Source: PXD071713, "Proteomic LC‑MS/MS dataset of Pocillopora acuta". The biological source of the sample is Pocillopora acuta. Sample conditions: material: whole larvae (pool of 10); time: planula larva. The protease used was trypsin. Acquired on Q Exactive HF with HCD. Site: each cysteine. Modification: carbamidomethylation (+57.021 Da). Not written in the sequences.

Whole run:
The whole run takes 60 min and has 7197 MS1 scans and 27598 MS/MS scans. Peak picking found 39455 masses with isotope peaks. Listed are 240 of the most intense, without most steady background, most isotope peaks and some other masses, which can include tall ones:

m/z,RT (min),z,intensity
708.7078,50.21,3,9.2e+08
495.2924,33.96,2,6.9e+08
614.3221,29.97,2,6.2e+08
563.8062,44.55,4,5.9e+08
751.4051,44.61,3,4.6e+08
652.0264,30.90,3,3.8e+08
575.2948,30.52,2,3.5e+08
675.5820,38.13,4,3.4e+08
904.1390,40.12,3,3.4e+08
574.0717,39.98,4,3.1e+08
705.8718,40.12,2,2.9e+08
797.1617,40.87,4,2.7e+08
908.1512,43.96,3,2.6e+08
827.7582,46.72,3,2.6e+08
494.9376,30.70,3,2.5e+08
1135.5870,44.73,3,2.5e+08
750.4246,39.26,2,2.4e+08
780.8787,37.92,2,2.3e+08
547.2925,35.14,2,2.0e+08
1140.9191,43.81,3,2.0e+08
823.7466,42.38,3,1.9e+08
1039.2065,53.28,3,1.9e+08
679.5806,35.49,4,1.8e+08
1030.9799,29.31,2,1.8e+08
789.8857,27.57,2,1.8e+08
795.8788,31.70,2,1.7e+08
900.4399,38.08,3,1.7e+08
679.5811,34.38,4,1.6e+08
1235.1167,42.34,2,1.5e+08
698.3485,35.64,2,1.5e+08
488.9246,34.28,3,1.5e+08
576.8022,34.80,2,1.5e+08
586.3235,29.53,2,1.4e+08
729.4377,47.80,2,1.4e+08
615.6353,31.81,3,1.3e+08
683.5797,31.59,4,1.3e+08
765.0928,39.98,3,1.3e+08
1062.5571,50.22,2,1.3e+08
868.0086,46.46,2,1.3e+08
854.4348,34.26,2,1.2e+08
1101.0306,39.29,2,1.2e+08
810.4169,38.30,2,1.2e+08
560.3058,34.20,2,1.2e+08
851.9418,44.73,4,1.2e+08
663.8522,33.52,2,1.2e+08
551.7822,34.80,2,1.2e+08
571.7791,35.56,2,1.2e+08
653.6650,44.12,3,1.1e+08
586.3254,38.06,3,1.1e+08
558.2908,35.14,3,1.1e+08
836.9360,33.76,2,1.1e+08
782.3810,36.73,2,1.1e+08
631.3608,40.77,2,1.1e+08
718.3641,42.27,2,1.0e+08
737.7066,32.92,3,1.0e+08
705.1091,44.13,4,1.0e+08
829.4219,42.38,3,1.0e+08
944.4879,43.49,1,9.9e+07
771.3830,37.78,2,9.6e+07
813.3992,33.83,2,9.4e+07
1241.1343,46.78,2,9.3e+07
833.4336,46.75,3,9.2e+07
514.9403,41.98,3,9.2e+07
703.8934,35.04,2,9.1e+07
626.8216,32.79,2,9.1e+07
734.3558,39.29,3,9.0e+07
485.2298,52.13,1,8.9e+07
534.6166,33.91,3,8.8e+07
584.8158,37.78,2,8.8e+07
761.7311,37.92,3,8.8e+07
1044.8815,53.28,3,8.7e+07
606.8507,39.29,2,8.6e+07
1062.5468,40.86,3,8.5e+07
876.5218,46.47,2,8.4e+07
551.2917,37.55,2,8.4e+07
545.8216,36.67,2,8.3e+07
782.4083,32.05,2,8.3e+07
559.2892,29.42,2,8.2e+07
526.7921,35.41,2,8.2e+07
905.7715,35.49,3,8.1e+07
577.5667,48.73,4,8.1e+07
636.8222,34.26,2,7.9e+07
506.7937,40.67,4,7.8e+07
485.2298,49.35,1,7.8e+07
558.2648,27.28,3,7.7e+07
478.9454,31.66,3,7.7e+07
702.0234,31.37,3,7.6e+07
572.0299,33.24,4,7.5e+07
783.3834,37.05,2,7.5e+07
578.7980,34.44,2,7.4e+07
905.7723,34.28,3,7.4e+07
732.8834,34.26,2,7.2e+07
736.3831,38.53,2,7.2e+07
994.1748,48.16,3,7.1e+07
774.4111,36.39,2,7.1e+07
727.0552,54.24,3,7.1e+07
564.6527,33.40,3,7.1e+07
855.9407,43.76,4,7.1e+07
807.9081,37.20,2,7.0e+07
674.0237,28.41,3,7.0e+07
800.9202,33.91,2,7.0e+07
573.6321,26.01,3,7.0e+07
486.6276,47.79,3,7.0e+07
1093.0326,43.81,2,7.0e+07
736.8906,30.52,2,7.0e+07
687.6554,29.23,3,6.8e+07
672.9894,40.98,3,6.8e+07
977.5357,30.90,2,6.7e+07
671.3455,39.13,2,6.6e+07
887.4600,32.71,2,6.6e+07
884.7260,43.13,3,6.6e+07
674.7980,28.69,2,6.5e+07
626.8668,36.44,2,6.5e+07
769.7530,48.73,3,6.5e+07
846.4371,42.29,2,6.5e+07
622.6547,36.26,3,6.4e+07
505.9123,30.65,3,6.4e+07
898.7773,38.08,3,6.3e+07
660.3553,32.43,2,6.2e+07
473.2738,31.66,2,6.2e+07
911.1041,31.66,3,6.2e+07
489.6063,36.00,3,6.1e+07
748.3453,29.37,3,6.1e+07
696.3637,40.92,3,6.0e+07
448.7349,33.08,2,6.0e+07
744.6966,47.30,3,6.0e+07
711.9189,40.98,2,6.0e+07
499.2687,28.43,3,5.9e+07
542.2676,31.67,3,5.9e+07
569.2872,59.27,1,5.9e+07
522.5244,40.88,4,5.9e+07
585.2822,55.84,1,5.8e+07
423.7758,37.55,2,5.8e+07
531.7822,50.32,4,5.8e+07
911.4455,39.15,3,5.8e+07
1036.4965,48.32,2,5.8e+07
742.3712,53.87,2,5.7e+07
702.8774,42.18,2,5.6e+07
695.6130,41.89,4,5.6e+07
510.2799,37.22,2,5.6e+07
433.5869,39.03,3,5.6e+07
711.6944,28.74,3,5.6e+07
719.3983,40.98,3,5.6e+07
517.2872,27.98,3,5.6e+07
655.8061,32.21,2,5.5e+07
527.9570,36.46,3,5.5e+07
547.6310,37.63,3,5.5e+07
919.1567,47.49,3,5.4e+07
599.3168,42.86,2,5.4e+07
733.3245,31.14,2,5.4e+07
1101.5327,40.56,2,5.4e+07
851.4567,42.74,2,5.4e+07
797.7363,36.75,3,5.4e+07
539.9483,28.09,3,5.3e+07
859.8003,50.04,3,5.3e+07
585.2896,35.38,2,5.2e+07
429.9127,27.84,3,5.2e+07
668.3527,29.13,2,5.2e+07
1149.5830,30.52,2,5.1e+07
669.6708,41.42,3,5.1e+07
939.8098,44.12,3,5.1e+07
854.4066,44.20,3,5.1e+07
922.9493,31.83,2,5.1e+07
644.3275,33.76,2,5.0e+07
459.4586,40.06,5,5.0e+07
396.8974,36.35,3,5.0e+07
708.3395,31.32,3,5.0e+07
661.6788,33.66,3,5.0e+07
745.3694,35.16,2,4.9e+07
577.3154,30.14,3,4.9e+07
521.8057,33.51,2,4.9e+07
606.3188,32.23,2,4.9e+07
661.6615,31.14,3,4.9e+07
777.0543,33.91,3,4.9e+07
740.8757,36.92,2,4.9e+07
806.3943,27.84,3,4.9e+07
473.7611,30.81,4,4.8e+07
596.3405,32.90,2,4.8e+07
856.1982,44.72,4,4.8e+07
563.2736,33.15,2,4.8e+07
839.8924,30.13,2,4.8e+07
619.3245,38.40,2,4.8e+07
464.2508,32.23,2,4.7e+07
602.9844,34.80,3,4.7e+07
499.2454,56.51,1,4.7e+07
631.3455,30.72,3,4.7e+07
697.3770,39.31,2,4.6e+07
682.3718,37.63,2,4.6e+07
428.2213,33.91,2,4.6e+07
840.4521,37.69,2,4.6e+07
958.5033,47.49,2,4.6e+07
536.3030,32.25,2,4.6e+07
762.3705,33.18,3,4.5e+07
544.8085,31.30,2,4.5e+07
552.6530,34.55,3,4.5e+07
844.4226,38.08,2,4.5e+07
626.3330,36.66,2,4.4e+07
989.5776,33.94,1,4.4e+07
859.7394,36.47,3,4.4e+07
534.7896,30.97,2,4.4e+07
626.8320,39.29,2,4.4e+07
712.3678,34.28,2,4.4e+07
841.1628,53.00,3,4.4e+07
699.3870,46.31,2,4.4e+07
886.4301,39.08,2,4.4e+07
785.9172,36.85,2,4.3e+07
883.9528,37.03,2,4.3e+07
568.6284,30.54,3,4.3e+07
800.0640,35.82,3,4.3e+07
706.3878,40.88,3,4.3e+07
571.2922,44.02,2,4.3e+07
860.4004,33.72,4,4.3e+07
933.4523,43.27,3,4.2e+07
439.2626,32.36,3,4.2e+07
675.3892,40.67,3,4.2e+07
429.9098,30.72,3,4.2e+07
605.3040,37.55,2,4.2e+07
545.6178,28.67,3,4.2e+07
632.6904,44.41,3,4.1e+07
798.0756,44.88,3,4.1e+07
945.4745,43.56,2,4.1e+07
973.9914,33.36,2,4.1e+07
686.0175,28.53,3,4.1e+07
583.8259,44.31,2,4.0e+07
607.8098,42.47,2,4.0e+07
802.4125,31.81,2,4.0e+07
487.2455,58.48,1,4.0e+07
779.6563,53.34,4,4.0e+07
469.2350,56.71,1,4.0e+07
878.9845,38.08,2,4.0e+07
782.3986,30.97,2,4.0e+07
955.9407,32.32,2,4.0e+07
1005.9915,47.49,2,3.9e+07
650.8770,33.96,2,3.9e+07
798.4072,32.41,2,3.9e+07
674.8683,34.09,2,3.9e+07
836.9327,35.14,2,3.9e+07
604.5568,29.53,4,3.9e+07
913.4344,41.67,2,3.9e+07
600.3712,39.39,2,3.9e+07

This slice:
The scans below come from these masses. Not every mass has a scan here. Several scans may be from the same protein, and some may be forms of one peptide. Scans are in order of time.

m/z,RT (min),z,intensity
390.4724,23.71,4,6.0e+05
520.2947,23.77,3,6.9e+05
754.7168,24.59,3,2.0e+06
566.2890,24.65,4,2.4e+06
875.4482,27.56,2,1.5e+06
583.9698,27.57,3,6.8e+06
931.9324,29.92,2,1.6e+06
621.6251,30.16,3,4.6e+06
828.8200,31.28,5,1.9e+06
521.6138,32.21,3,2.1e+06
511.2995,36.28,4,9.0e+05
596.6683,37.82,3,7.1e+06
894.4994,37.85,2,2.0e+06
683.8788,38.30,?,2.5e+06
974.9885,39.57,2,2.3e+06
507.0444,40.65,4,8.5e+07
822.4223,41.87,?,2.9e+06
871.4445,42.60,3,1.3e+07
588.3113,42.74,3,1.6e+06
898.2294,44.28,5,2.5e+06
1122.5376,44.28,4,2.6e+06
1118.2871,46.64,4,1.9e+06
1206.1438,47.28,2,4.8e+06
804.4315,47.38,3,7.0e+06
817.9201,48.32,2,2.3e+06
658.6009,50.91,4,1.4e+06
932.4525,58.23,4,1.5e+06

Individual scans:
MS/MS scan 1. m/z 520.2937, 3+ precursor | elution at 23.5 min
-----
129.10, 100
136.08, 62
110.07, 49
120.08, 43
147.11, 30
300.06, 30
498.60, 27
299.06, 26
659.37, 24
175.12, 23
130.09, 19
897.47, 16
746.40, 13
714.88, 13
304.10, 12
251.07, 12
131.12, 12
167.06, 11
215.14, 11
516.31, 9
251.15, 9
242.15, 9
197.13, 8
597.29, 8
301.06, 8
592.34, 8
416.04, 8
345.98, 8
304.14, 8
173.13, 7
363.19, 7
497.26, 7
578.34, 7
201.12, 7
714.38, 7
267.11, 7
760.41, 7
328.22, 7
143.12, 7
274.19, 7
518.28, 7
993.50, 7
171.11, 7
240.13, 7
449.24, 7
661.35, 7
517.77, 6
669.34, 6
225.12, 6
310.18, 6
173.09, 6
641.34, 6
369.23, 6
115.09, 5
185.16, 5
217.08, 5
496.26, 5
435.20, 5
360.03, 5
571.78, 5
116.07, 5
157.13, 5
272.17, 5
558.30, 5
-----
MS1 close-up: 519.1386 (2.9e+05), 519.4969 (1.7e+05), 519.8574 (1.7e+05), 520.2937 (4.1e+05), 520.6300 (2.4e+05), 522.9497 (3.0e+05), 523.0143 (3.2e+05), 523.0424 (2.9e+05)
Assignments: 110.07 [H immonium], 129.10 [y1-H2O+], 130.09 [y1-NH3+], 147.11 [y1+], 173.09 [y3-H2O++], 225.12 [b2-NH3+], 242.15 [b2+], 363.19 [y3+], 449.24 [y8++], 517.77 [y9++], 659.37 [y12++], 661.35 [y6+], 714.38 [y13-H2O++], 714.88 [y13-NH3++], 760.41 [y7+], 897.47 [y8+]
Likeliest peptide: LQGILHHVNALSEK (0.99)

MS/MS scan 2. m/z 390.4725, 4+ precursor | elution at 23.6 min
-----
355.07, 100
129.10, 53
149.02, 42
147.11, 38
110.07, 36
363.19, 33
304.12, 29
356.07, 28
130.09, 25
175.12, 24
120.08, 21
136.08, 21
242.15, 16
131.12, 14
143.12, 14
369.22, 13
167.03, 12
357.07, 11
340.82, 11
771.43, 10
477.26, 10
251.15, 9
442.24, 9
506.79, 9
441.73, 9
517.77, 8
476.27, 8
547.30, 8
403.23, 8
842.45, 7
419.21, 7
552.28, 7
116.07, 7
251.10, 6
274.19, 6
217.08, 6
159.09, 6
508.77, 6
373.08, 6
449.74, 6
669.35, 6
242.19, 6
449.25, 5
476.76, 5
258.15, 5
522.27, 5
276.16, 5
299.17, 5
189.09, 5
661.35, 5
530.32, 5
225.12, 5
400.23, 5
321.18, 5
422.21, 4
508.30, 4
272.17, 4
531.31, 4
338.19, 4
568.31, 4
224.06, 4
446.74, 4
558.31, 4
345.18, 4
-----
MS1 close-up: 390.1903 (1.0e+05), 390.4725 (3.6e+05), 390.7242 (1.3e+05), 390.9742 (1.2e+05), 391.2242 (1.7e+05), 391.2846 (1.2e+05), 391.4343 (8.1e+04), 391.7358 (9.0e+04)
The same neutral mass as scan 1, at another charge and at about the same time. Shared peaks include scan 1's b2+, y1+, y3+, y6+, y8++ and y9++.
Assignments: 110.07 [H immonium], 129.10 [y1-H2O+], 130.09 [y1-NH3+], 147.11 [y1+], 225.12 [b2-NH3+], 242.15 [b2+], 258.15 [y2-H2O+], 276.16 [y2+], 299.17 [b3+], 338.19 [b9+++], 345.18 [y3-H2O+], 363.19 [y3+], 400.23 [b7++], 422.21 [int. HVNA], 449.25 [y8++], 476.27 [y4+], 506.79 [b9++], 508.77 [y9-H2O++], 517.77 [y9++], 547.30 [y5+], 661.35 [y6+]
Likeliest peptide: LQGILHHVNALSEK (0.99)

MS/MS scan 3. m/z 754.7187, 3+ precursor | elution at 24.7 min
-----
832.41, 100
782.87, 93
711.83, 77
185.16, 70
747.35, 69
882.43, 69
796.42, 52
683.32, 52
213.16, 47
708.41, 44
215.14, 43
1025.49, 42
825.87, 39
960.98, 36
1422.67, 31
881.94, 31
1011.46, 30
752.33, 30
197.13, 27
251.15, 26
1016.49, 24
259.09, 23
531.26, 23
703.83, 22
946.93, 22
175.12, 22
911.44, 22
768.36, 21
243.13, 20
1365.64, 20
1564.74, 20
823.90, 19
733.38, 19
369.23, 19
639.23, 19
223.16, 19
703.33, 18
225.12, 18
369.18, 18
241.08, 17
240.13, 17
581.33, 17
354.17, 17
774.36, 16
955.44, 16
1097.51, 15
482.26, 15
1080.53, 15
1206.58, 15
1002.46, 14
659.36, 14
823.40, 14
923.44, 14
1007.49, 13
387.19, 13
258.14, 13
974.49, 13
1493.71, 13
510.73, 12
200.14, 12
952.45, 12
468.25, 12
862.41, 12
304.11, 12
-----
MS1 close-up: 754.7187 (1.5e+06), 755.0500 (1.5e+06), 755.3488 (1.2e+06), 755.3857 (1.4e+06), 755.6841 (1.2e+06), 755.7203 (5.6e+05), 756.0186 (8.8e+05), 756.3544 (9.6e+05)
Assignments: 175.12 [y1+], 185.16 [a2+], 213.16 [b2+], 215.14 [int. LE-CO], 225.12 [int. LE-H2O], 240.13 [int. GTV-H2O], 243.13 [int. LE], 258.14 [int. GTV], 387.19 [int. EGTV], 482.26 [b5-H2O+], 531.26 [y4+], 581.33 [b6-H2O+], 659.36 [y5+], 683.32 [y11++], 703.33 [y12-NH3++], 703.83 [y12-NH3++ iso1], 711.83 [y12++], 747.35 [y13++], 774.36 [y14-NH3++], 782.87 [y14++], 796.42 [y6+], 823.40 [y15-H2O++], 823.90 [y15-NH3++], 832.41 [y15++], 881.94 [y16++], 911.44 [y7+], 952.45 [y18-NH3++], 960.98 [y18++], 1016.49 [y19-H2O++], 1025.49 [y19++], 1365.64 [y11+], 1422.67 [y12+], 1493.71 [y13+], 1564.74 [y14+]
Likeliest peptide: VLEGTVVAAGPGNWDHKNNQR (0.99)

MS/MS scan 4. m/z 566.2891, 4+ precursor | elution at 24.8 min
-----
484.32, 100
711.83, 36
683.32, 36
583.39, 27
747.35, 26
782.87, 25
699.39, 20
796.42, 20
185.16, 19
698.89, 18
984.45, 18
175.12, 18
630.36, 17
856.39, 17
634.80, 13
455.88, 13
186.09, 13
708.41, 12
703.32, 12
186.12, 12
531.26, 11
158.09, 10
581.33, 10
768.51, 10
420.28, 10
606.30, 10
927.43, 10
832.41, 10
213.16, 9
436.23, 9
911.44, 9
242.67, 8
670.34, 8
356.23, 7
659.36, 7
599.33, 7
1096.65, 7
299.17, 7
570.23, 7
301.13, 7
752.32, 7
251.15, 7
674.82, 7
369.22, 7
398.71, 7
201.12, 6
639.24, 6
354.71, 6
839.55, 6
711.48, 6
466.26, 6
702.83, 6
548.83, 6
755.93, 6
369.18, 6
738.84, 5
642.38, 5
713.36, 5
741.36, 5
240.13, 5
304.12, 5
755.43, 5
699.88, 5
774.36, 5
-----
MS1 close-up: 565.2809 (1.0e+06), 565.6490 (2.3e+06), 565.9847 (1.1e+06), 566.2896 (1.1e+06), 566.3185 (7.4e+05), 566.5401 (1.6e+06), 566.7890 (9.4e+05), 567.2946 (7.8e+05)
The same neutral mass as scan 3, at another charge and at about the same time. Recurring here: scan 3's y5+, y6+, y7+, y11++, y12++, y13++, y14++ and y15++.
Assignments: 158.09 [y1-NH3+], 175.12 [y1+], 185.16 [a2+], 213.16 [b2+], 398.71 [y6++], 455.88 [y11+++], 531.26 [y4+], 570.23 [int. PGNWD], 581.33 [b6-H2O+], 634.80 [y10++], 659.36 [y5+], 674.82 [y11-NH3++], 683.32 [y11++], 702.83 [y12-H2O++], 703.32 [y12-NH3++], 711.83 [y12++], 738.84 [y13-NH3++], 747.35 [y13++], 774.36 [y14-NH3++], 782.87 [y14++], 796.42 [y6+], 832.41 [y15++], 911.44 [y7+]
Likeliest peptide: VLEGTVVAAGPGNWDHKNNQR (0.99)
Probable co-eluting peptide: NALHYAADAGKVPIVR (3+), giving 186.09 [b2+], 299.17 [b3+], 436.23 [b4+], 484.32 [y4+], 583.39 [y5+], 711.48 [y6+], 741.36 [b7+], 768.51 [y7+], 839.55 [y8+], 856.39 [b8+], 927.43 [b9+], 984.45 [b10+], 1096.65 [y11+]

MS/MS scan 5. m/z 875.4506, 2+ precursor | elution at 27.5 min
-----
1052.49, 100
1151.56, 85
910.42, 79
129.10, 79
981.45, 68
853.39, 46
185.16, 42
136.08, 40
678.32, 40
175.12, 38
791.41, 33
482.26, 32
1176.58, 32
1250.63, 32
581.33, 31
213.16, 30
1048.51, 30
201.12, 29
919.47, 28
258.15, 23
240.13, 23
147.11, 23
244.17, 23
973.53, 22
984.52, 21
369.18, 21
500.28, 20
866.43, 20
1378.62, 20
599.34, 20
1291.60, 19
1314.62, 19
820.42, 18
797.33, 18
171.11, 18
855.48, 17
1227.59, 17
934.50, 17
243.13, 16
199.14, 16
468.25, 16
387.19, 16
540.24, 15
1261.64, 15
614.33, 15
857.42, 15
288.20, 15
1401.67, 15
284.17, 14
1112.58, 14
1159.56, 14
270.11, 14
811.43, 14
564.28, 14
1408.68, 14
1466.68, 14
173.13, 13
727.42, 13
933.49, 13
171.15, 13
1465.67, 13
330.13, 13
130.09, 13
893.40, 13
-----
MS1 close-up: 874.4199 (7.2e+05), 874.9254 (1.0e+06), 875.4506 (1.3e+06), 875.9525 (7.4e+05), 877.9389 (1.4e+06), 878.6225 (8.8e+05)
Against scan 3, this peptide measures about 512.25 Da lighter. Shared peaks include that scan's b2+. Moved by the same mass: that scan's y5+ to 147.11 (y1+ here), y11+ to 853.39 (y7+ here), y12+ to 910.42 (y8+ here), y13+ to 981.45 (y9+ here), y14+ to 1052.49 (y10+ here).
Assignments: 129.10 [y1-H2O+], 130.09 [y1-NH3+], 147.11 [y1+], 171.15 [int. VV-CO], 173.13 [int. TV-CO], 185.16 [a2+], 199.14 [int. VV], 201.12 [int. TV], 213.16 [b2+], 240.13 [int. GTV-H2O], 243.13 [int. LE], 258.15 [int. GTV], 387.19 [int. EGTV], 482.26 [b5-H2O+], 500.28 [b5+], 581.33 [b6-H2O+], 599.34 [b6+], 853.39 [y7+], 893.40 [y8-NH3+], 910.42 [y8+], 981.45 [y9+], 1052.49 [y10+], 1151.56 [y11+], 1250.63 [y12+], 1408.68 [y14+]
Likeliest peptide: VLEGTVVAAGPGNWDHK (0.99)
Probable co-eluting peptide: LGLSSDQEQLNEM(+15.99)IR (2+), giving 171.11 [b2+], 175.12 [y1+], 288.20 [y2+], 564.28 [y4+], 678.32 [y5+], 791.41 [y6+], 919.47 [y7+], 1048.51 [y8+], 1291.60 [y10+], 1314.62 [b12+], 1378.62 [y11+], 1465.67 [y12+]

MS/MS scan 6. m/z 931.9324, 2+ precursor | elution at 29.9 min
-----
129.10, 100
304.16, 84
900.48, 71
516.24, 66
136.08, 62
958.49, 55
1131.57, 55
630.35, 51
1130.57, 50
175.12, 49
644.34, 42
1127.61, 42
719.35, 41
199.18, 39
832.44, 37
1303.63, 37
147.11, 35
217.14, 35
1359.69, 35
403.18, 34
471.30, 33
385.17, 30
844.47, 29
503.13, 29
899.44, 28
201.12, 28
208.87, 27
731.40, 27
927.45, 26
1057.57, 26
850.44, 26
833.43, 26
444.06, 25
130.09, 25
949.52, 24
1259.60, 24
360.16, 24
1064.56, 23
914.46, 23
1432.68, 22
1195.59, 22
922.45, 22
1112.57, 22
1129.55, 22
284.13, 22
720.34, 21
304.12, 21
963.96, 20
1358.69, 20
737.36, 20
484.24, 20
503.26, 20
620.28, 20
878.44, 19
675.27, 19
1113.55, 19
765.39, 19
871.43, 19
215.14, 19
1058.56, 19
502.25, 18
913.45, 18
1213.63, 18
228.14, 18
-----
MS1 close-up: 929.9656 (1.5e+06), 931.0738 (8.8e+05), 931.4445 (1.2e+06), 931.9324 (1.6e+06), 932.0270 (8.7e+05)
Assignments: 175.12 [y1+], 217.14 [a2+], 304.16 [y2+], 360.16 [b3+], 516.24 [y4+], 644.34 [y5+], 675.27 [b6+], 844.47 [y7+], 958.49 [y8+], 1057.57 [y9+], 1303.63 [y11+], 1432.68 [y12+]
Likeliest peptide: MLDAEDMVNTVKPDER (0.99)

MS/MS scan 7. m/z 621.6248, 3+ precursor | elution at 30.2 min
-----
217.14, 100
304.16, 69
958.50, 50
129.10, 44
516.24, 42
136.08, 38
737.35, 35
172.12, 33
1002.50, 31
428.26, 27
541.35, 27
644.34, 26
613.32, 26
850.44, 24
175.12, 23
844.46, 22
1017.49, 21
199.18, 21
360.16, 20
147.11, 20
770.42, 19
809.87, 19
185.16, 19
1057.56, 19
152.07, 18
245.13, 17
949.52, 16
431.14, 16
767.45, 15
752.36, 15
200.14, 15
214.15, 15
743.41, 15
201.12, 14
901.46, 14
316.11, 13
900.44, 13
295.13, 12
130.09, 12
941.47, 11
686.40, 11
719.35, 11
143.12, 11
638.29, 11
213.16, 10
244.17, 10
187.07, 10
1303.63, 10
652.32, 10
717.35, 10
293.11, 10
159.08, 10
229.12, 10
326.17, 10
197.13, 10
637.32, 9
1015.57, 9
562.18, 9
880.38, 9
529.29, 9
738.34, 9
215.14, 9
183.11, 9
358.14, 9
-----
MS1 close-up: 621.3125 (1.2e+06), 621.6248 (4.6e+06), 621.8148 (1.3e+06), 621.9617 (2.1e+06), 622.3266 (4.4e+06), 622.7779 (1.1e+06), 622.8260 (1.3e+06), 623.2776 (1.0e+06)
Same neutral mass as scan 6, in a different charge state and at about the same time. Recurring here: scan 6's y1+, y2+, y4+, y5+, y7+, y8+, y9+ and y11+.
Assignments: 175.12 [y1+], 217.14 [a2+], 245.13 [b2+], 304.16 [y2+], 316.11 [int. DAE], 360.16 [b3+], 431.14 [int. DAED], 516.24 [y4+], 529.29 [y9++], 644.34 [y5+], 652.32 [y11++], 743.41 [y6+], 752.36 [y13++], 809.87 [y14++], 844.46 [y7+], 941.47 [y8-NH3+], 958.50 [y8+], 1057.56 [y9+], 1303.63 [y11+]
Likeliest peptide: MLDAEDMVNTVKPDER (0.99)
Probable co-eluting peptide: QITMNDLPVGR (2+), giving 428.26 [y4+], 541.35 [y5+], 770.42 [y7+], 901.46 [y8+], 1002.50 [y9+]

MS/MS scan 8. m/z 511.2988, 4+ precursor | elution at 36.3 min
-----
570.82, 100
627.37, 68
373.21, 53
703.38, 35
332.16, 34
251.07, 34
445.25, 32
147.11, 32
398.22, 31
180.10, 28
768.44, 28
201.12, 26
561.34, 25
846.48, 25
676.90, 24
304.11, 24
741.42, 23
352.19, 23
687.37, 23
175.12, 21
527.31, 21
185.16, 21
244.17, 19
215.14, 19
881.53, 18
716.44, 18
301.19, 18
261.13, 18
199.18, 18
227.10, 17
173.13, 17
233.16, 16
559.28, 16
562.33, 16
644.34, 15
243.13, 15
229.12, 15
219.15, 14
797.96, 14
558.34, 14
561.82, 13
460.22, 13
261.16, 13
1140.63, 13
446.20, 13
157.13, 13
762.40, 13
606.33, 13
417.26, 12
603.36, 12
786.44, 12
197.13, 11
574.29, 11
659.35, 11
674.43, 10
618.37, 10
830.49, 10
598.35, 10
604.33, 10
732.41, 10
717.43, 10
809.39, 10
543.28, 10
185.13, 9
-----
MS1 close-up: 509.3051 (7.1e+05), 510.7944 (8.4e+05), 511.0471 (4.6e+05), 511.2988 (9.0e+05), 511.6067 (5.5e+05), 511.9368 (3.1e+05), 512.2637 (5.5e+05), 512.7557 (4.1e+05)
Assignments: 147.11 [y1+], 157.13 [int. AL-CO], 173.13 [int. IS-CO], 185.13 [int. AL], 197.13 [b2-CH4SO+], 201.12 [int. IS], 215.14 [int. LE-CO], 227.10 [int. PE], 229.12 [int. EV], 243.13 [int. LE], 261.13 [b2+], 332.16 [b3+], 373.21 [y3+], 417.26 [a4+], 445.25 [b4+], 527.31 [y9++], 558.34 [b5+], 561.82 [y10-H2O++], 570.82 [y10++], 627.37 [y11++], 676.90 [y12++], 687.37 [b6+], 732.41 [y13-H2O++], 741.42 [y13++], 768.44 [b7-H2O+], 786.44 [b7+], 797.96 [y14++], 1140.63 [y10+]
Likeliest peptide: LM(+15.99)ALLEVISGERLPKPEK via the M+3 peak (0.99)

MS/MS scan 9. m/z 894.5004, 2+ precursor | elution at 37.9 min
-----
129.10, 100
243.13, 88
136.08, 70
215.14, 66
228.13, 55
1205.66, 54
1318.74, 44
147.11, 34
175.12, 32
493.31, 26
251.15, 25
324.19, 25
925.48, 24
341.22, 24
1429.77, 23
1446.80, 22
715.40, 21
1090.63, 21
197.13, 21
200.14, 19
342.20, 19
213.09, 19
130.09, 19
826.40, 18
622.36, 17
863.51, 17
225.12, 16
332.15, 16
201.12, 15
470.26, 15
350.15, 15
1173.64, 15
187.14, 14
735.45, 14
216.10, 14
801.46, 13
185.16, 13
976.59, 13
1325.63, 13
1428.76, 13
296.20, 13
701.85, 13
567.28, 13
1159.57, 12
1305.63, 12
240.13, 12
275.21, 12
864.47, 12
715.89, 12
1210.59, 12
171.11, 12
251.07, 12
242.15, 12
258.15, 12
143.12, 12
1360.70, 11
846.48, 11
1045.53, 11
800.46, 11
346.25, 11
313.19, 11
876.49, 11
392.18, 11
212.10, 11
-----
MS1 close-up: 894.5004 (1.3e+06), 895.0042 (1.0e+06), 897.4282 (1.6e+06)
Assignments: 129.10 [y1-H2O+], 130.09 [y1-NH3+], 147.11 [y1+], 200.14 [int. AK], 215.14 [a2+], 225.12 [b2-H2O+], 228.13 [int. VQ], 242.15 [int. QL], 243.13 [b2+], 275.21 [y2+], 324.19 [b3-H2O+], 341.22 [int. LVQ], 342.20 [b3+], 346.25 [y3+], 470.26 [b4+], 493.31 [y4+], 622.36 [y5+], 715.40 [y12-NH3++], 735.45 [y6+], 846.48 [y7-NH3+], 863.51 [y7+], 976.59 [y8+], 1090.63 [y9+], 1205.66 [y10+], 1318.74 [y11+], 1429.77 [y12-NH3+], 1446.80 [y12+]
Likeliest peptide: ELVQLDNLQLEFAKK (0.99)

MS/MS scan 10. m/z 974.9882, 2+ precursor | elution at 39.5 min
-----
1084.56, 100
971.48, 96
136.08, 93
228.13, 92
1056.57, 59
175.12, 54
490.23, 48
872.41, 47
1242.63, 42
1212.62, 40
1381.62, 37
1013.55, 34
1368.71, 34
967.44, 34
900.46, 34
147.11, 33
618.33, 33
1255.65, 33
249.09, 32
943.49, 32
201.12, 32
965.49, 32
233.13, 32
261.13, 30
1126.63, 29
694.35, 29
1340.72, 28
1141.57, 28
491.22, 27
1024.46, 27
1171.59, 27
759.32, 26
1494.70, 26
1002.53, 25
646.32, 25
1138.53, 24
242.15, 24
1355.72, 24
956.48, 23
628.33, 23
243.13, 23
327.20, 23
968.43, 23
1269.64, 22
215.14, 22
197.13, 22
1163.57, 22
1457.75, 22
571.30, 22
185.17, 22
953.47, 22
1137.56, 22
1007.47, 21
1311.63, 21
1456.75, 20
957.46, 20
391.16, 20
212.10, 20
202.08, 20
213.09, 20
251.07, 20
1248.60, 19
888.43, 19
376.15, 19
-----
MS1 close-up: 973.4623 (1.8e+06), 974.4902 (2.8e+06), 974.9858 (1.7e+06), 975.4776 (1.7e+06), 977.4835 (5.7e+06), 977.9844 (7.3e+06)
Assignments: 147.11 [y1+], 228.13 [b2+], 327.20 [b3+], 1024.46 [y9+], 1137.56 [y10+], 1381.62 [y12+], 1494.70 [y13+]
Likeliest peptide: INVQIDEIDQDFSDGLK (0.90)

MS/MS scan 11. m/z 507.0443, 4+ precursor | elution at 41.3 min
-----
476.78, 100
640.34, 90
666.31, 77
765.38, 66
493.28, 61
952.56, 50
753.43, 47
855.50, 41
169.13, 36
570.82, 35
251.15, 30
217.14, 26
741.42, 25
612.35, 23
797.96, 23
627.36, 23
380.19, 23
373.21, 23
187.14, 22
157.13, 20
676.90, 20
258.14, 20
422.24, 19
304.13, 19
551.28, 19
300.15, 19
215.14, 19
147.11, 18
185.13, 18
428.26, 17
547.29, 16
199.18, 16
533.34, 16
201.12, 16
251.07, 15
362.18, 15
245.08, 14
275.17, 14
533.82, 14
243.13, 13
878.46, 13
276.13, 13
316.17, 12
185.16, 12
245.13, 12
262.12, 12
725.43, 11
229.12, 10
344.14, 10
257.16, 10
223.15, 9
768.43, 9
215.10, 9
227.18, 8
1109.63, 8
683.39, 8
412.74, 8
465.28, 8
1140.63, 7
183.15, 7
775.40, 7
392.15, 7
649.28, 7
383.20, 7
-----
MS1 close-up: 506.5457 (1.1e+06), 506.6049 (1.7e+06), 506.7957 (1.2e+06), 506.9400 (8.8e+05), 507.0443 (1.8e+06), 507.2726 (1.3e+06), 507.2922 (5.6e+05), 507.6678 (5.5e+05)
Assignments: 147.11 [y1+], 217.14 [a2+], 245.13 [b2+], 258.14 [y2-H2O+], 316.17 [b3+], 373.21 [y3+], 570.82 [y10++], 627.36 [y11++], 676.90 [y12++], 741.42 [y13++], 753.43 [b14-NH3++], 797.96 [y14++], 952.56 [b9-H2O+], 1140.63 [y10+]
Likeliest peptide: LMALLEVISGERLPKPEK via the M+2 peak (0.99)

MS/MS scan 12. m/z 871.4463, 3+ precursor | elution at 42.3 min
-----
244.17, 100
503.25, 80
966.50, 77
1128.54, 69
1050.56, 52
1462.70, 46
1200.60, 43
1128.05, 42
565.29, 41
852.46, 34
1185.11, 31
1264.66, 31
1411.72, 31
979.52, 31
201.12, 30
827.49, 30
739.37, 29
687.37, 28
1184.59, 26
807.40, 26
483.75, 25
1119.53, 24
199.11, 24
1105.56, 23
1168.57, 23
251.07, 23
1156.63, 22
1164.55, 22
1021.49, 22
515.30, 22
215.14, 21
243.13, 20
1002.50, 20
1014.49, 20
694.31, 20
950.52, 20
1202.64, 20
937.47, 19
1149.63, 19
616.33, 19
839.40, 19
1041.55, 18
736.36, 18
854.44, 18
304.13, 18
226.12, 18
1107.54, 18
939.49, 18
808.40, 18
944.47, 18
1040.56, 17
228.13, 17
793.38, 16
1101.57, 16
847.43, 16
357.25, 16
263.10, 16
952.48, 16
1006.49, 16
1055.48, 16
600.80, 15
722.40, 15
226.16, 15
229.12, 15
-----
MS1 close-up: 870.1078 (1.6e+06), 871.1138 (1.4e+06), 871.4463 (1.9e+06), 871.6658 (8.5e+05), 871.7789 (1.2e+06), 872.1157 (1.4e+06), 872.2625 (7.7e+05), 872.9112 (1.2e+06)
Assignments: 226.16 [y2-H2O+], 244.17 [y2+], 357.25 [y3+], 483.75 [b8++], 565.29 [b9++], 600.80 [b10++], 739.37 [b6+], 808.40 [b14-NH3++], 852.46 [b7+], 966.50 [b8+], 1128.05 [b19++], 1128.54 [b19++ iso1], 1184.59 [b20++], 1200.60 [b10+], 1462.70 [b12+]
Likeliest peptide: ERPLENLNYAFDVAEKHLDIPK via the M+1 peak (0.75); something unlisted (0.25)

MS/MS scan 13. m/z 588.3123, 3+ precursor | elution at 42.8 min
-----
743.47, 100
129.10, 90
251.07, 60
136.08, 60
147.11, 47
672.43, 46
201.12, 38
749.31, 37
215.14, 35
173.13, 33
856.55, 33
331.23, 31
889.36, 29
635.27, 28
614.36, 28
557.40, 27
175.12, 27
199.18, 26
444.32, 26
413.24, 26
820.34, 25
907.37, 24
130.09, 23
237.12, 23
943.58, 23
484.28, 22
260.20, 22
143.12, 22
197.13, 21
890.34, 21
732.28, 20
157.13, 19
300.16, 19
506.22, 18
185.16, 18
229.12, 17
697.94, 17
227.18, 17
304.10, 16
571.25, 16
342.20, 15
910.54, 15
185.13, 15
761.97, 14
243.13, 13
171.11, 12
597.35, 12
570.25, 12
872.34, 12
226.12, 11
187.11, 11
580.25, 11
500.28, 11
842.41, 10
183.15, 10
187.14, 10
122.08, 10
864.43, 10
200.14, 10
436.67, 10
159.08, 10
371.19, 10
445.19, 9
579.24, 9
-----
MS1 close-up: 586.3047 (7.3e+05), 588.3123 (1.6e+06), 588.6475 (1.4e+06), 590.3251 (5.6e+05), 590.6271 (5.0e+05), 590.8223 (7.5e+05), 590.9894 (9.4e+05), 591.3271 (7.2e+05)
Assignments: 129.10 [y1-H2O+], 130.09 [y1-NH3+], 147.11 [y1+], 157.13 [int. LA-CO], 159.08 [int. AS], 173.13 [int. SL-CO], 185.13 [int. LA], 199.18 [int. IL-CO], 201.12 [int. SL], 226.12 [b2-H2O+], 227.18 [int. IL], 229.12 [int. DI], 260.20 [y2+], 300.16 [int. LAD], 331.23 [y3+], 342.20 [int. DIL], 413.24 [int. LADI], 444.32 [y4+], 445.19 [b8-H2O++], 506.22 [b4+], 557.40 [y5+], 635.27 [b5+], 672.43 [y6+], 732.28 [b6-NH3+], 743.47 [y7+], 749.31 [b6+], 856.55 [y8+], 889.36 [b8-H2O+], 907.37 [b8+], 943.58 [y9+]
Likeliest peptide: KDDFENASLADILALK (0.99)

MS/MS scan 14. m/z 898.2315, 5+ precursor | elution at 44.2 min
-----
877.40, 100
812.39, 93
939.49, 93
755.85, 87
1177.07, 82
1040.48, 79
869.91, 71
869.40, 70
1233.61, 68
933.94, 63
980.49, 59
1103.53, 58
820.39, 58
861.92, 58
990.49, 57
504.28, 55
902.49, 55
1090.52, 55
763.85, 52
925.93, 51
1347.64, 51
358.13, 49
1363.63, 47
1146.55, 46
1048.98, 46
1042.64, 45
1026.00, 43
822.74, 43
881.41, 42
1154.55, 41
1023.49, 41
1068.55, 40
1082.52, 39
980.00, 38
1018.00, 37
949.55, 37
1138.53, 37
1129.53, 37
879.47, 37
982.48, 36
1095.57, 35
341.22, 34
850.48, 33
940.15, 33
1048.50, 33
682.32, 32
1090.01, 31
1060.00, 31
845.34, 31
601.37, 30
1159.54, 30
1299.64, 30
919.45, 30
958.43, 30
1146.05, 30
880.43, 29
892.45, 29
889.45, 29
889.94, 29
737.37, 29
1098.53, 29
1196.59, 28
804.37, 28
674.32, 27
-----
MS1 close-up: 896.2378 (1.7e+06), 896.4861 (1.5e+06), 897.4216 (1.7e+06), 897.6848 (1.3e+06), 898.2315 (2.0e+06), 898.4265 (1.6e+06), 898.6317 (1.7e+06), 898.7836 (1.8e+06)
Assignments: 358.13 [int. NQD], 682.32 [y11++], 755.85 [b13++], 812.39 [b14++], 861.92 [b15++], 877.40 [y14++], 881.41 [y7-H2O+], 933.94 [y15++], 990.49 [y16++], 1026.00 [y17++], 1040.48 [b18++], 1090.01 [b19++], 1090.52 [y18++], 1129.53 [y9+], 1146.05 [y19-NH3++], 1146.55 [y19-NH3++ iso1], 1154.55 [y19++], 1196.59 [b31+++], 1299.64 [y11-CH4SO+], 1363.63 [y11+]
Likeliest peptide: DVTSHKPQMDELELVNQDVQEALIFENPHTEYTM(+15.99)EALR via the M+1 peak (0.85); something unlisted (0.15)

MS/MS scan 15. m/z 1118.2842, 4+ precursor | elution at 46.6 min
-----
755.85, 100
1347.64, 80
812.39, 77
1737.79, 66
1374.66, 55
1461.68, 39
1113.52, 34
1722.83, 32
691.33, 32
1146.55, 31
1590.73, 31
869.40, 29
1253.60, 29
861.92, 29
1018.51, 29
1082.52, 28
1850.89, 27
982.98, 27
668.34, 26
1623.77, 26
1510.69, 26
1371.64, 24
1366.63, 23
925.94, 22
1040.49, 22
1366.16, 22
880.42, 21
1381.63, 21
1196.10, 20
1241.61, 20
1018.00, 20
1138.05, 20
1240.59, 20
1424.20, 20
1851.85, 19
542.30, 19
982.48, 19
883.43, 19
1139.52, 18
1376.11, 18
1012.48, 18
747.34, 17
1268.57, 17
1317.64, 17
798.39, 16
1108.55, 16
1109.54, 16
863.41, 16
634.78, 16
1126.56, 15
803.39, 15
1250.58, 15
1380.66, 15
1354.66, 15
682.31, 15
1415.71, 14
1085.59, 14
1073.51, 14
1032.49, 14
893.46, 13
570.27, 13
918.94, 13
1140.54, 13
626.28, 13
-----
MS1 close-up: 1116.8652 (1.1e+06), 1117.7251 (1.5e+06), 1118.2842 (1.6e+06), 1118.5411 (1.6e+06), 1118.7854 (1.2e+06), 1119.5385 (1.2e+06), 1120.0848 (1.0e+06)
Assignments: 570.27 [b10++], 634.78 [b11++], 668.34 [b6+], 682.31 [b12-H2O++], 691.33 [b12++], 747.34 [b13-NH3++], 755.85 [b13++], 803.39 [b14-H2O++], 812.39 [b14++], 861.92 [b15++], 869.40 [y14++], 883.43 [y7+], 893.46 [b8+], 918.94 [b16++], 925.94 [y15++], 982.48 [y16++], 982.98 [b17++], 1012.48 [y8+], 1018.00 [y17++], 1018.51 [y17++ iso1], 1040.49 [b18++], 1073.51 [y18-H2O++], 1082.52 [y18++], 1113.52 [y9+], 1138.05 [y19-NH3++], 1139.52 [b10+], 1146.55 [y19++], 1196.10 [y20++], 1250.58 [y10+], 1253.60 [y21++], 1268.57 [b11+], 1317.64 [y22++], 1347.64 [y11+], 1366.16 [y23-NH3++], 1374.66 [y23++], 1381.63 [b12+], 1424.20 [y24++], 1461.68 [y12+], 1510.69 [b13+], 1590.73 [y13+], 1623.77 [b14+], 1722.83 [b15+], 1737.79 [y14+], 1850.89 [y15+]
Likeliest peptide: DVTSHKPQMDELELVNQDVQEALIFENPHTEYTMEALR (0.99)

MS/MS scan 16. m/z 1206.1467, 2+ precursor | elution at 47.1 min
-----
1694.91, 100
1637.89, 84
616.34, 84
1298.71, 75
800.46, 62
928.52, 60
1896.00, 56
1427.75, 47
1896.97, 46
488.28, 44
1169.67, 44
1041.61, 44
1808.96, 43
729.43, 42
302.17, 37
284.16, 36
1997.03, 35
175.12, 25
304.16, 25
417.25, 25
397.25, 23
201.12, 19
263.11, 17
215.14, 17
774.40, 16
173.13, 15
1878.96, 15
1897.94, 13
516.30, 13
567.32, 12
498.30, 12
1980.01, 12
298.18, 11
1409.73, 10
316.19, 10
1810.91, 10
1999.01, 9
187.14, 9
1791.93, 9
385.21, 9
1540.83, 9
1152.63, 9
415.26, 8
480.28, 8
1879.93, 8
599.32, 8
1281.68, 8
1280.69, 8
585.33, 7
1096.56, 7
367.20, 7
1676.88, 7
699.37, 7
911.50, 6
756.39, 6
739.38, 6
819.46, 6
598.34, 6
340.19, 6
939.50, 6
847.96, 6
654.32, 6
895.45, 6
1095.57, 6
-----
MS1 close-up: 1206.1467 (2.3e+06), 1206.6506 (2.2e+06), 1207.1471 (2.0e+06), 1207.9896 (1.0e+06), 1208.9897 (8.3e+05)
Assignments: 173.13 [a2+], 175.12 [y1+], 187.14 [int. IT-CO], 201.12 [b2+], 215.14 [int. IT], 284.16 [b3-H2O+], 298.18 [int. TLT-H2O], 302.17 [b3+], 304.16 [y2+], 316.19 [int. TLT], 340.19 [int. PLE], 397.25 [b4-H2O+], 415.26 [b4+], 417.25 [y3+], 488.28 [y4+], 498.30 [b5-H2O+], 516.30 [b5+], 585.33 [b6-H2O+], 616.34 [y5+], 699.37 [b7-H2O+], 729.43 [y6+], 756.39 [b8-H2O+], 774.40 [b8+], 800.46 [y7+], 847.96 [y15++], 911.50 [y8-NH3+], 928.52 [y8+], 1041.61 [y9+], 1095.57 [b11-H2O+], 1152.63 [y10-NH3+], 1169.67 [y10+], 1280.69 [y11-H2O+], 1281.68 [y11-NH3+], 1298.71 [y11+], 1409.73 [y12-H2O+], 1427.75 [y12+], 1540.83 [y13+], 1637.89 [y14+], 1694.91 [y15+], 1791.93 [y16-NH3+], 1808.96 [y16+], 1878.96 [y17-NH3+], 1896.00 [y17+], 1980.01 [y18-NH3+], 1997.03 [y18+]
Likeliest peptide: SITLTSNGPLEEQLQAIQALER (0.99)

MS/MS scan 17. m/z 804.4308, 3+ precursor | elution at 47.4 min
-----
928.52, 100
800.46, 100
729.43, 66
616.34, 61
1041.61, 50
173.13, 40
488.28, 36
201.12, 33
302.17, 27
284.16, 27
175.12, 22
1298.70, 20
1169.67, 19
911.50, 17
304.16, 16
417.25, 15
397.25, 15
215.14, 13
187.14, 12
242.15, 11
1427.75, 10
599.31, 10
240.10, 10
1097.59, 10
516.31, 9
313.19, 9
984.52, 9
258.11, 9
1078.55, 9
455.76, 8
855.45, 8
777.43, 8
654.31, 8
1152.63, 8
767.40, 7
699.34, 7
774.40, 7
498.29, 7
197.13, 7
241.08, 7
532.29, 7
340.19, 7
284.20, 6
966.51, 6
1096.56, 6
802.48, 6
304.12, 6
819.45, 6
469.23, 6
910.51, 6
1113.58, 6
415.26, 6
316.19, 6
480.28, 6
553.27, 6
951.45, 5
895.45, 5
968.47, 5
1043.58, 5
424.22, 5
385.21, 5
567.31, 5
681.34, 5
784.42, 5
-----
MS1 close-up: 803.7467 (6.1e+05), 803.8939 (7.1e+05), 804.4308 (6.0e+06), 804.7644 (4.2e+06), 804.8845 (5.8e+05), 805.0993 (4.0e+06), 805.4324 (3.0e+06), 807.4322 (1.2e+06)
Same neutral mass as scan 16, at another charge and at about the same time. Recurring here: scan 16's y5+, y6+, y7+, y8+, y9+, y10+, y11+ and y12+.
Assignments: 173.13 [a2+], 175.12 [y1+], 187.14 [int. IT-CO], 197.13 [int. IT-H2O], 201.12 [b2+], 215.14 [int. IT], 240.10 [int. EQ-H2O], 242.15 [int. QL], 258.11 [int. EQ], 284.16 [b3-H2O+], 302.17 [b3+], 304.16 [y2+], 313.19 [int. LQA], 316.19 [int. TLT], 340.19 [int. PLE], 397.25 [b4-H2O+], 415.26 [b4+], 417.25 [y3+], 455.76 [y8-H2O++], 469.23 [int. PLEE], 488.28 [y4+], 498.29 [b5-H2O+], 516.31 [b5+], 599.31 [y5-NH3+], 616.34 [y5+], 729.43 [y6+], 774.40 [b8+], 800.46 [y7+], 819.45 [y14++], 910.51 [y8-H2O+], 911.50 [y8-NH3+], 928.52 [y8+], 1041.61 [y9+], 1096.56 [b11-NH3+], 1113.58 [b11+], 1152.63 [y10-NH3+], 1169.67 [y10+], 1298.70 [y11+], 1427.75 [y12+]
Likeliest peptide: SITLTSNGPLEEQLQAIQALER (0.99)

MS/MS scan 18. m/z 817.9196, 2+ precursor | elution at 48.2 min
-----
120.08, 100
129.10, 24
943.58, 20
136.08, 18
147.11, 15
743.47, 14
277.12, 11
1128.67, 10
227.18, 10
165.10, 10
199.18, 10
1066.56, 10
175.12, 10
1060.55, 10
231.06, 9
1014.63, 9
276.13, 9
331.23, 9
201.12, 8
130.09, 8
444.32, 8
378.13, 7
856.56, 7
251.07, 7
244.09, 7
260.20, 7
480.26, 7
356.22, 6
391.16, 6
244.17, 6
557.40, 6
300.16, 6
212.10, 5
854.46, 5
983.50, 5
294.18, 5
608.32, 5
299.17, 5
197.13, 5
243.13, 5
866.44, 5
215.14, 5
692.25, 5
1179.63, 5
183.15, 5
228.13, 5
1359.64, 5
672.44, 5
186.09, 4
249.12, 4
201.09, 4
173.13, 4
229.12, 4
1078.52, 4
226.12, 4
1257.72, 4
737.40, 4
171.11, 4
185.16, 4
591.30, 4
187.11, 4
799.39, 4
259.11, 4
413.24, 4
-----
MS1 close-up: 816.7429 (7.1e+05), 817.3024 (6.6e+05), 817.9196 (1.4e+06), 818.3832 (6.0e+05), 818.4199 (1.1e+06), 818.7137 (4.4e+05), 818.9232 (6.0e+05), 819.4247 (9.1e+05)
Relative to scan 13, the neutral mass is about 128.09 Da lighter. Recurring here: that scan's y1+, y2+, y3+, y4+, y5+, y7+, y8+ and y9+. Moved by the same mass: scan 13's b4+ to 378.13 (b3+ here).
Assignments: 120.08 [F immonium], 129.10 [y1-H2O+], 130.09 [y1-NH3+], 147.11 [y1+], 173.13 [int. SL-CO], 186.09 [int. NA], 199.18 [int. IL-CO], 201.12 [int. SL], 227.18 [int. IL], 229.12 [int. DI], 231.06 [b2+], 244.09 [int. EN], 249.12 [int. FE-CO], 260.20 [y2+], 277.12 [int. FE], 300.16 [int. LAD], 331.23 [y3+], 378.13 [b3+], 391.16 [int. FEN], 413.24 [int. LADI], 444.32 [y4+], 557.40 [y5+], 692.25 [b6+], 743.47 [y7+], 856.56 [y8+], 943.58 [y9+], 1014.63 [y10+], 1128.67 [y11+], 1257.72 [y12+]
Likeliest peptide: DDFENASLADILALK (0.99)

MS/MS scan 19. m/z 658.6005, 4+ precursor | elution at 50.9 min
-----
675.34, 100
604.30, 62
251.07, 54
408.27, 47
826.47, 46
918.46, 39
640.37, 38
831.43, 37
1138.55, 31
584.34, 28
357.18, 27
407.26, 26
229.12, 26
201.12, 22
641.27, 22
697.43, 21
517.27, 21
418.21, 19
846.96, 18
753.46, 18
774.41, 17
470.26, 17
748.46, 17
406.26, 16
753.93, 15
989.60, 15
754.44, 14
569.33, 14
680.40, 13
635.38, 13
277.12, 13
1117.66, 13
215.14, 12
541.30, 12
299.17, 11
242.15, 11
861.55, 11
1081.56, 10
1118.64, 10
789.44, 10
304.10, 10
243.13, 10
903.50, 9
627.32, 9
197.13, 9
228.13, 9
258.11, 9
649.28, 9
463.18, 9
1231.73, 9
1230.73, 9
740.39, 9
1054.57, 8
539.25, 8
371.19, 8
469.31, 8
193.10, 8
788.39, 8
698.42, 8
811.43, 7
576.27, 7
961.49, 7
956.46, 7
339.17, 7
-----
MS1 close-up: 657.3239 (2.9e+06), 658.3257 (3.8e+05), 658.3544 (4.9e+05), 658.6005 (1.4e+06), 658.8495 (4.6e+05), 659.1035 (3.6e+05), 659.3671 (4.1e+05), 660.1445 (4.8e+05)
Assignments: 201.12 [a2+], 215.14 [int. EL-CO], 228.13 [int. LN], 229.12 [b2+], 242.15 [int. QI], 243.13 [int. EL], 258.11 [int. EQ], 299.17 [int. LNA], 339.17 [b3-H2O+], 357.18 [b3+], 371.19 [int. EQI], 418.21 [y3+], 470.26 [b4+], 517.27 [y4+], 569.33 [b5+], 604.30 [y5+], 640.37 [b6+], 675.34 [y6+], 753.46 [b7+], 774.41 [y7+], 831.43 [y8+], 918.46 [y9+], 1138.55 [y11+]
Likeliest peptide: VEQIVAIAQELNALGYSGVASVNER via the M+1 peak (0.90); VEQIVAIAQELN(+0.98)ALGYSGVASVNER (0.10)

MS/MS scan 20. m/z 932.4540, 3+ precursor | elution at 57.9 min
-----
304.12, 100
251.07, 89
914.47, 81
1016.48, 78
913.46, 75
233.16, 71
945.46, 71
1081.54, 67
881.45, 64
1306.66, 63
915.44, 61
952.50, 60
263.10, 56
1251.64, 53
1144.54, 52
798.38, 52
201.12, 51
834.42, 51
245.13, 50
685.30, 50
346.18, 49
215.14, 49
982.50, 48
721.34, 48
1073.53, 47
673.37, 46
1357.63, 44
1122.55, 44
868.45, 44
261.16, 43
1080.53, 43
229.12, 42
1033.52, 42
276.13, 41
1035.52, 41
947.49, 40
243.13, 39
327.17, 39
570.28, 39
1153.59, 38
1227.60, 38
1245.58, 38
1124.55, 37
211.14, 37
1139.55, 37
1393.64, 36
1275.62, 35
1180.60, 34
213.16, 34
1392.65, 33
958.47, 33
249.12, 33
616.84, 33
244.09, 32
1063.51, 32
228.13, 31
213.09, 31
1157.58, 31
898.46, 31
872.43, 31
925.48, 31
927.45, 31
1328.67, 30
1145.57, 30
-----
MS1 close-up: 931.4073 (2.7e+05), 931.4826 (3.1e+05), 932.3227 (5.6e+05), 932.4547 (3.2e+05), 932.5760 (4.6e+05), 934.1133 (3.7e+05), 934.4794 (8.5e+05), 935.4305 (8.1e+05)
Assignments: 245.13 [b2+], 346.18 [b3+], 570.28 [y4+], 685.30 [y5+], 798.38 [y6+], 881.45 [y7-CH4SO+], 927.45 [y7-H2O+], 945.46 [y7+], 1016.48 [y8+], 1081.54 [b10-H2O+], 1139.55 [b11-NH3+], 1144.54 [y9+], 1275.62 [y22++], 1328.67 [y11-CH4SO+], 1392.65 [y11+], 1393.64 [y11+ iso1]
Likeliest peptide: LMTIVDPNNTGFVTFQAFLDFM(+15.99)TR via the M+1 peak (0.30); LMTIVDPN(+0.98)NTGFVTFQAFLDFM(+15.99)TR (0.30); LMTIVDPNN(+0.98)TGFVTFQAFLDFM(+15.99)TR (0.25)

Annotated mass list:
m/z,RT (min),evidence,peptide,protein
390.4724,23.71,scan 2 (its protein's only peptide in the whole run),LQGILHHVNALSEK,Dynactin subunit 2 (A0AAU9WZ33) (rests on one peptide)
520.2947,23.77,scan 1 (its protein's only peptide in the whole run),LQGILHHVNALSEK,Dynactin subunit 2 (A0AAU9WZ33) (rests on one peptide)
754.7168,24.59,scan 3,VLEGTVVAAGPGNWDHKNNQR,"10 kDa heat shock protein, mitochondrial (A0AAU9WYB0)"
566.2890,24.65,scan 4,VLEGTVVAAGPGNWDHKNNQR,"10 kDa heat shock protein, mitochondrial (A0AAU9WYB0)"
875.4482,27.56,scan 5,VLEGTVVAAGPGNWDHK,"10 kDa heat shock protein, mitochondrial (A0AAU9WYB0)"
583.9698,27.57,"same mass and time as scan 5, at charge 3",VLEGTVVAAGPGNWDHK,"10 kDa heat shock protein, mitochondrial (A0AAU9WYB0)"
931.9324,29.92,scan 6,MLDAEDMVNTVKPDER,Alpha-actinin (A0AAU9XEW0)
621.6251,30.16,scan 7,MLDAEDMVNTVKPDER,Alpha-actinin (A0AAU9XEW0)
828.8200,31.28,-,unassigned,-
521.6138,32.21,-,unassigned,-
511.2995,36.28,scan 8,LM(+15.99)ALLEVISGERLPKPEK via the M+3 peak,Alpha-actinin (A0AAU9XEW0)
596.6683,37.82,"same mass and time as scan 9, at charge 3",ELVQLDNLQLEFAKK,a variant or close relative of Alpha-actinin (A0AAU9XEW0)
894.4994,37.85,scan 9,ELVQLDNLQLEFAKK,a variant or close relative of Alpha-actinin (A0AAU9XEW0)
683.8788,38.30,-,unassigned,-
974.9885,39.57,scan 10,INVQIDEIDQDFSDGLK,Alpha-actinin (A0AAU9XEW0)
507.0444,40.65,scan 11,LMALLEVISGERLPKPEK via the M+2 peak,Alpha-actinin (A0AAU9XEW0)
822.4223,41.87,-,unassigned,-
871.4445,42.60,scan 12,ERPLENLNYAFDVAEKHLDIPK via the M+1 peak (uncertain),"a variant or close relative of Alpha-actinin (A0AAU9XEW0), if the peptide is right"
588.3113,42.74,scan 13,KDDFENASLADILALK,Alpha-actinin (A0AAU9XEW0)
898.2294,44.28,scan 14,DVTSHKPQMDELELVNQDVQEALIFENPHTEYTM(+15.99)EALR via the M+1 peak,Alpha-actinin (A0AAU9XEW0)
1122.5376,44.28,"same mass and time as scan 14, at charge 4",DVTSHKPQMDELELVNQDVQEALIFENPHTEYTM(+15.99)EALR via the M+1 peak,Alpha-actinin (A0AAU9XEW0)
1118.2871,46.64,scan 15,DVTSHKPQMDELELVNQDVQEALIFENPHTEYTMEALR,Alpha-actinin (A0AAU9XEW0)
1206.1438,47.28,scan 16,SITLTSNGPLEEQLQAIQALER,Alpha-actinin (A0AAU9XEW0)
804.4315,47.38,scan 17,SITLTSNGPLEEQLQAIQALER,Alpha-actinin (A0AAU9XEW0)
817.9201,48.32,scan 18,DDFENASLADILALK,Alpha-actinin (A0AAU9XEW0)
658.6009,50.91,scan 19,VEQIVAIAQELNALGYSGVASVNER via the M+1 peak,Alpha-actinin (A0AAU9XEW0)
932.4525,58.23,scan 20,LMTIVDPNNTGFVTFQAFLDFM(+15.99)TR via the M+1 peak (uncertain),Alpha-actinin (A0AAU9XEW0)

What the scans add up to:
- Scans 3, 4 and 5: 2 peptides of 10 kDa heat shock protein, mitochondrial (PMEA_00014317, A0AAU9WYB0, Pocillopora meandrina). These scans cover residues 44-64 of its 105 residues.
- Scans 6, 7, 8, 9, 10, 11, 13, 14, 15, 16, 17, 18, 19 and 20: 10 peptides of Alpha-actinin (PMEA_00022629, A0AAU9XEW0, Pocillopora meandrina) or of its close relatives. Scan 12 may belong here too.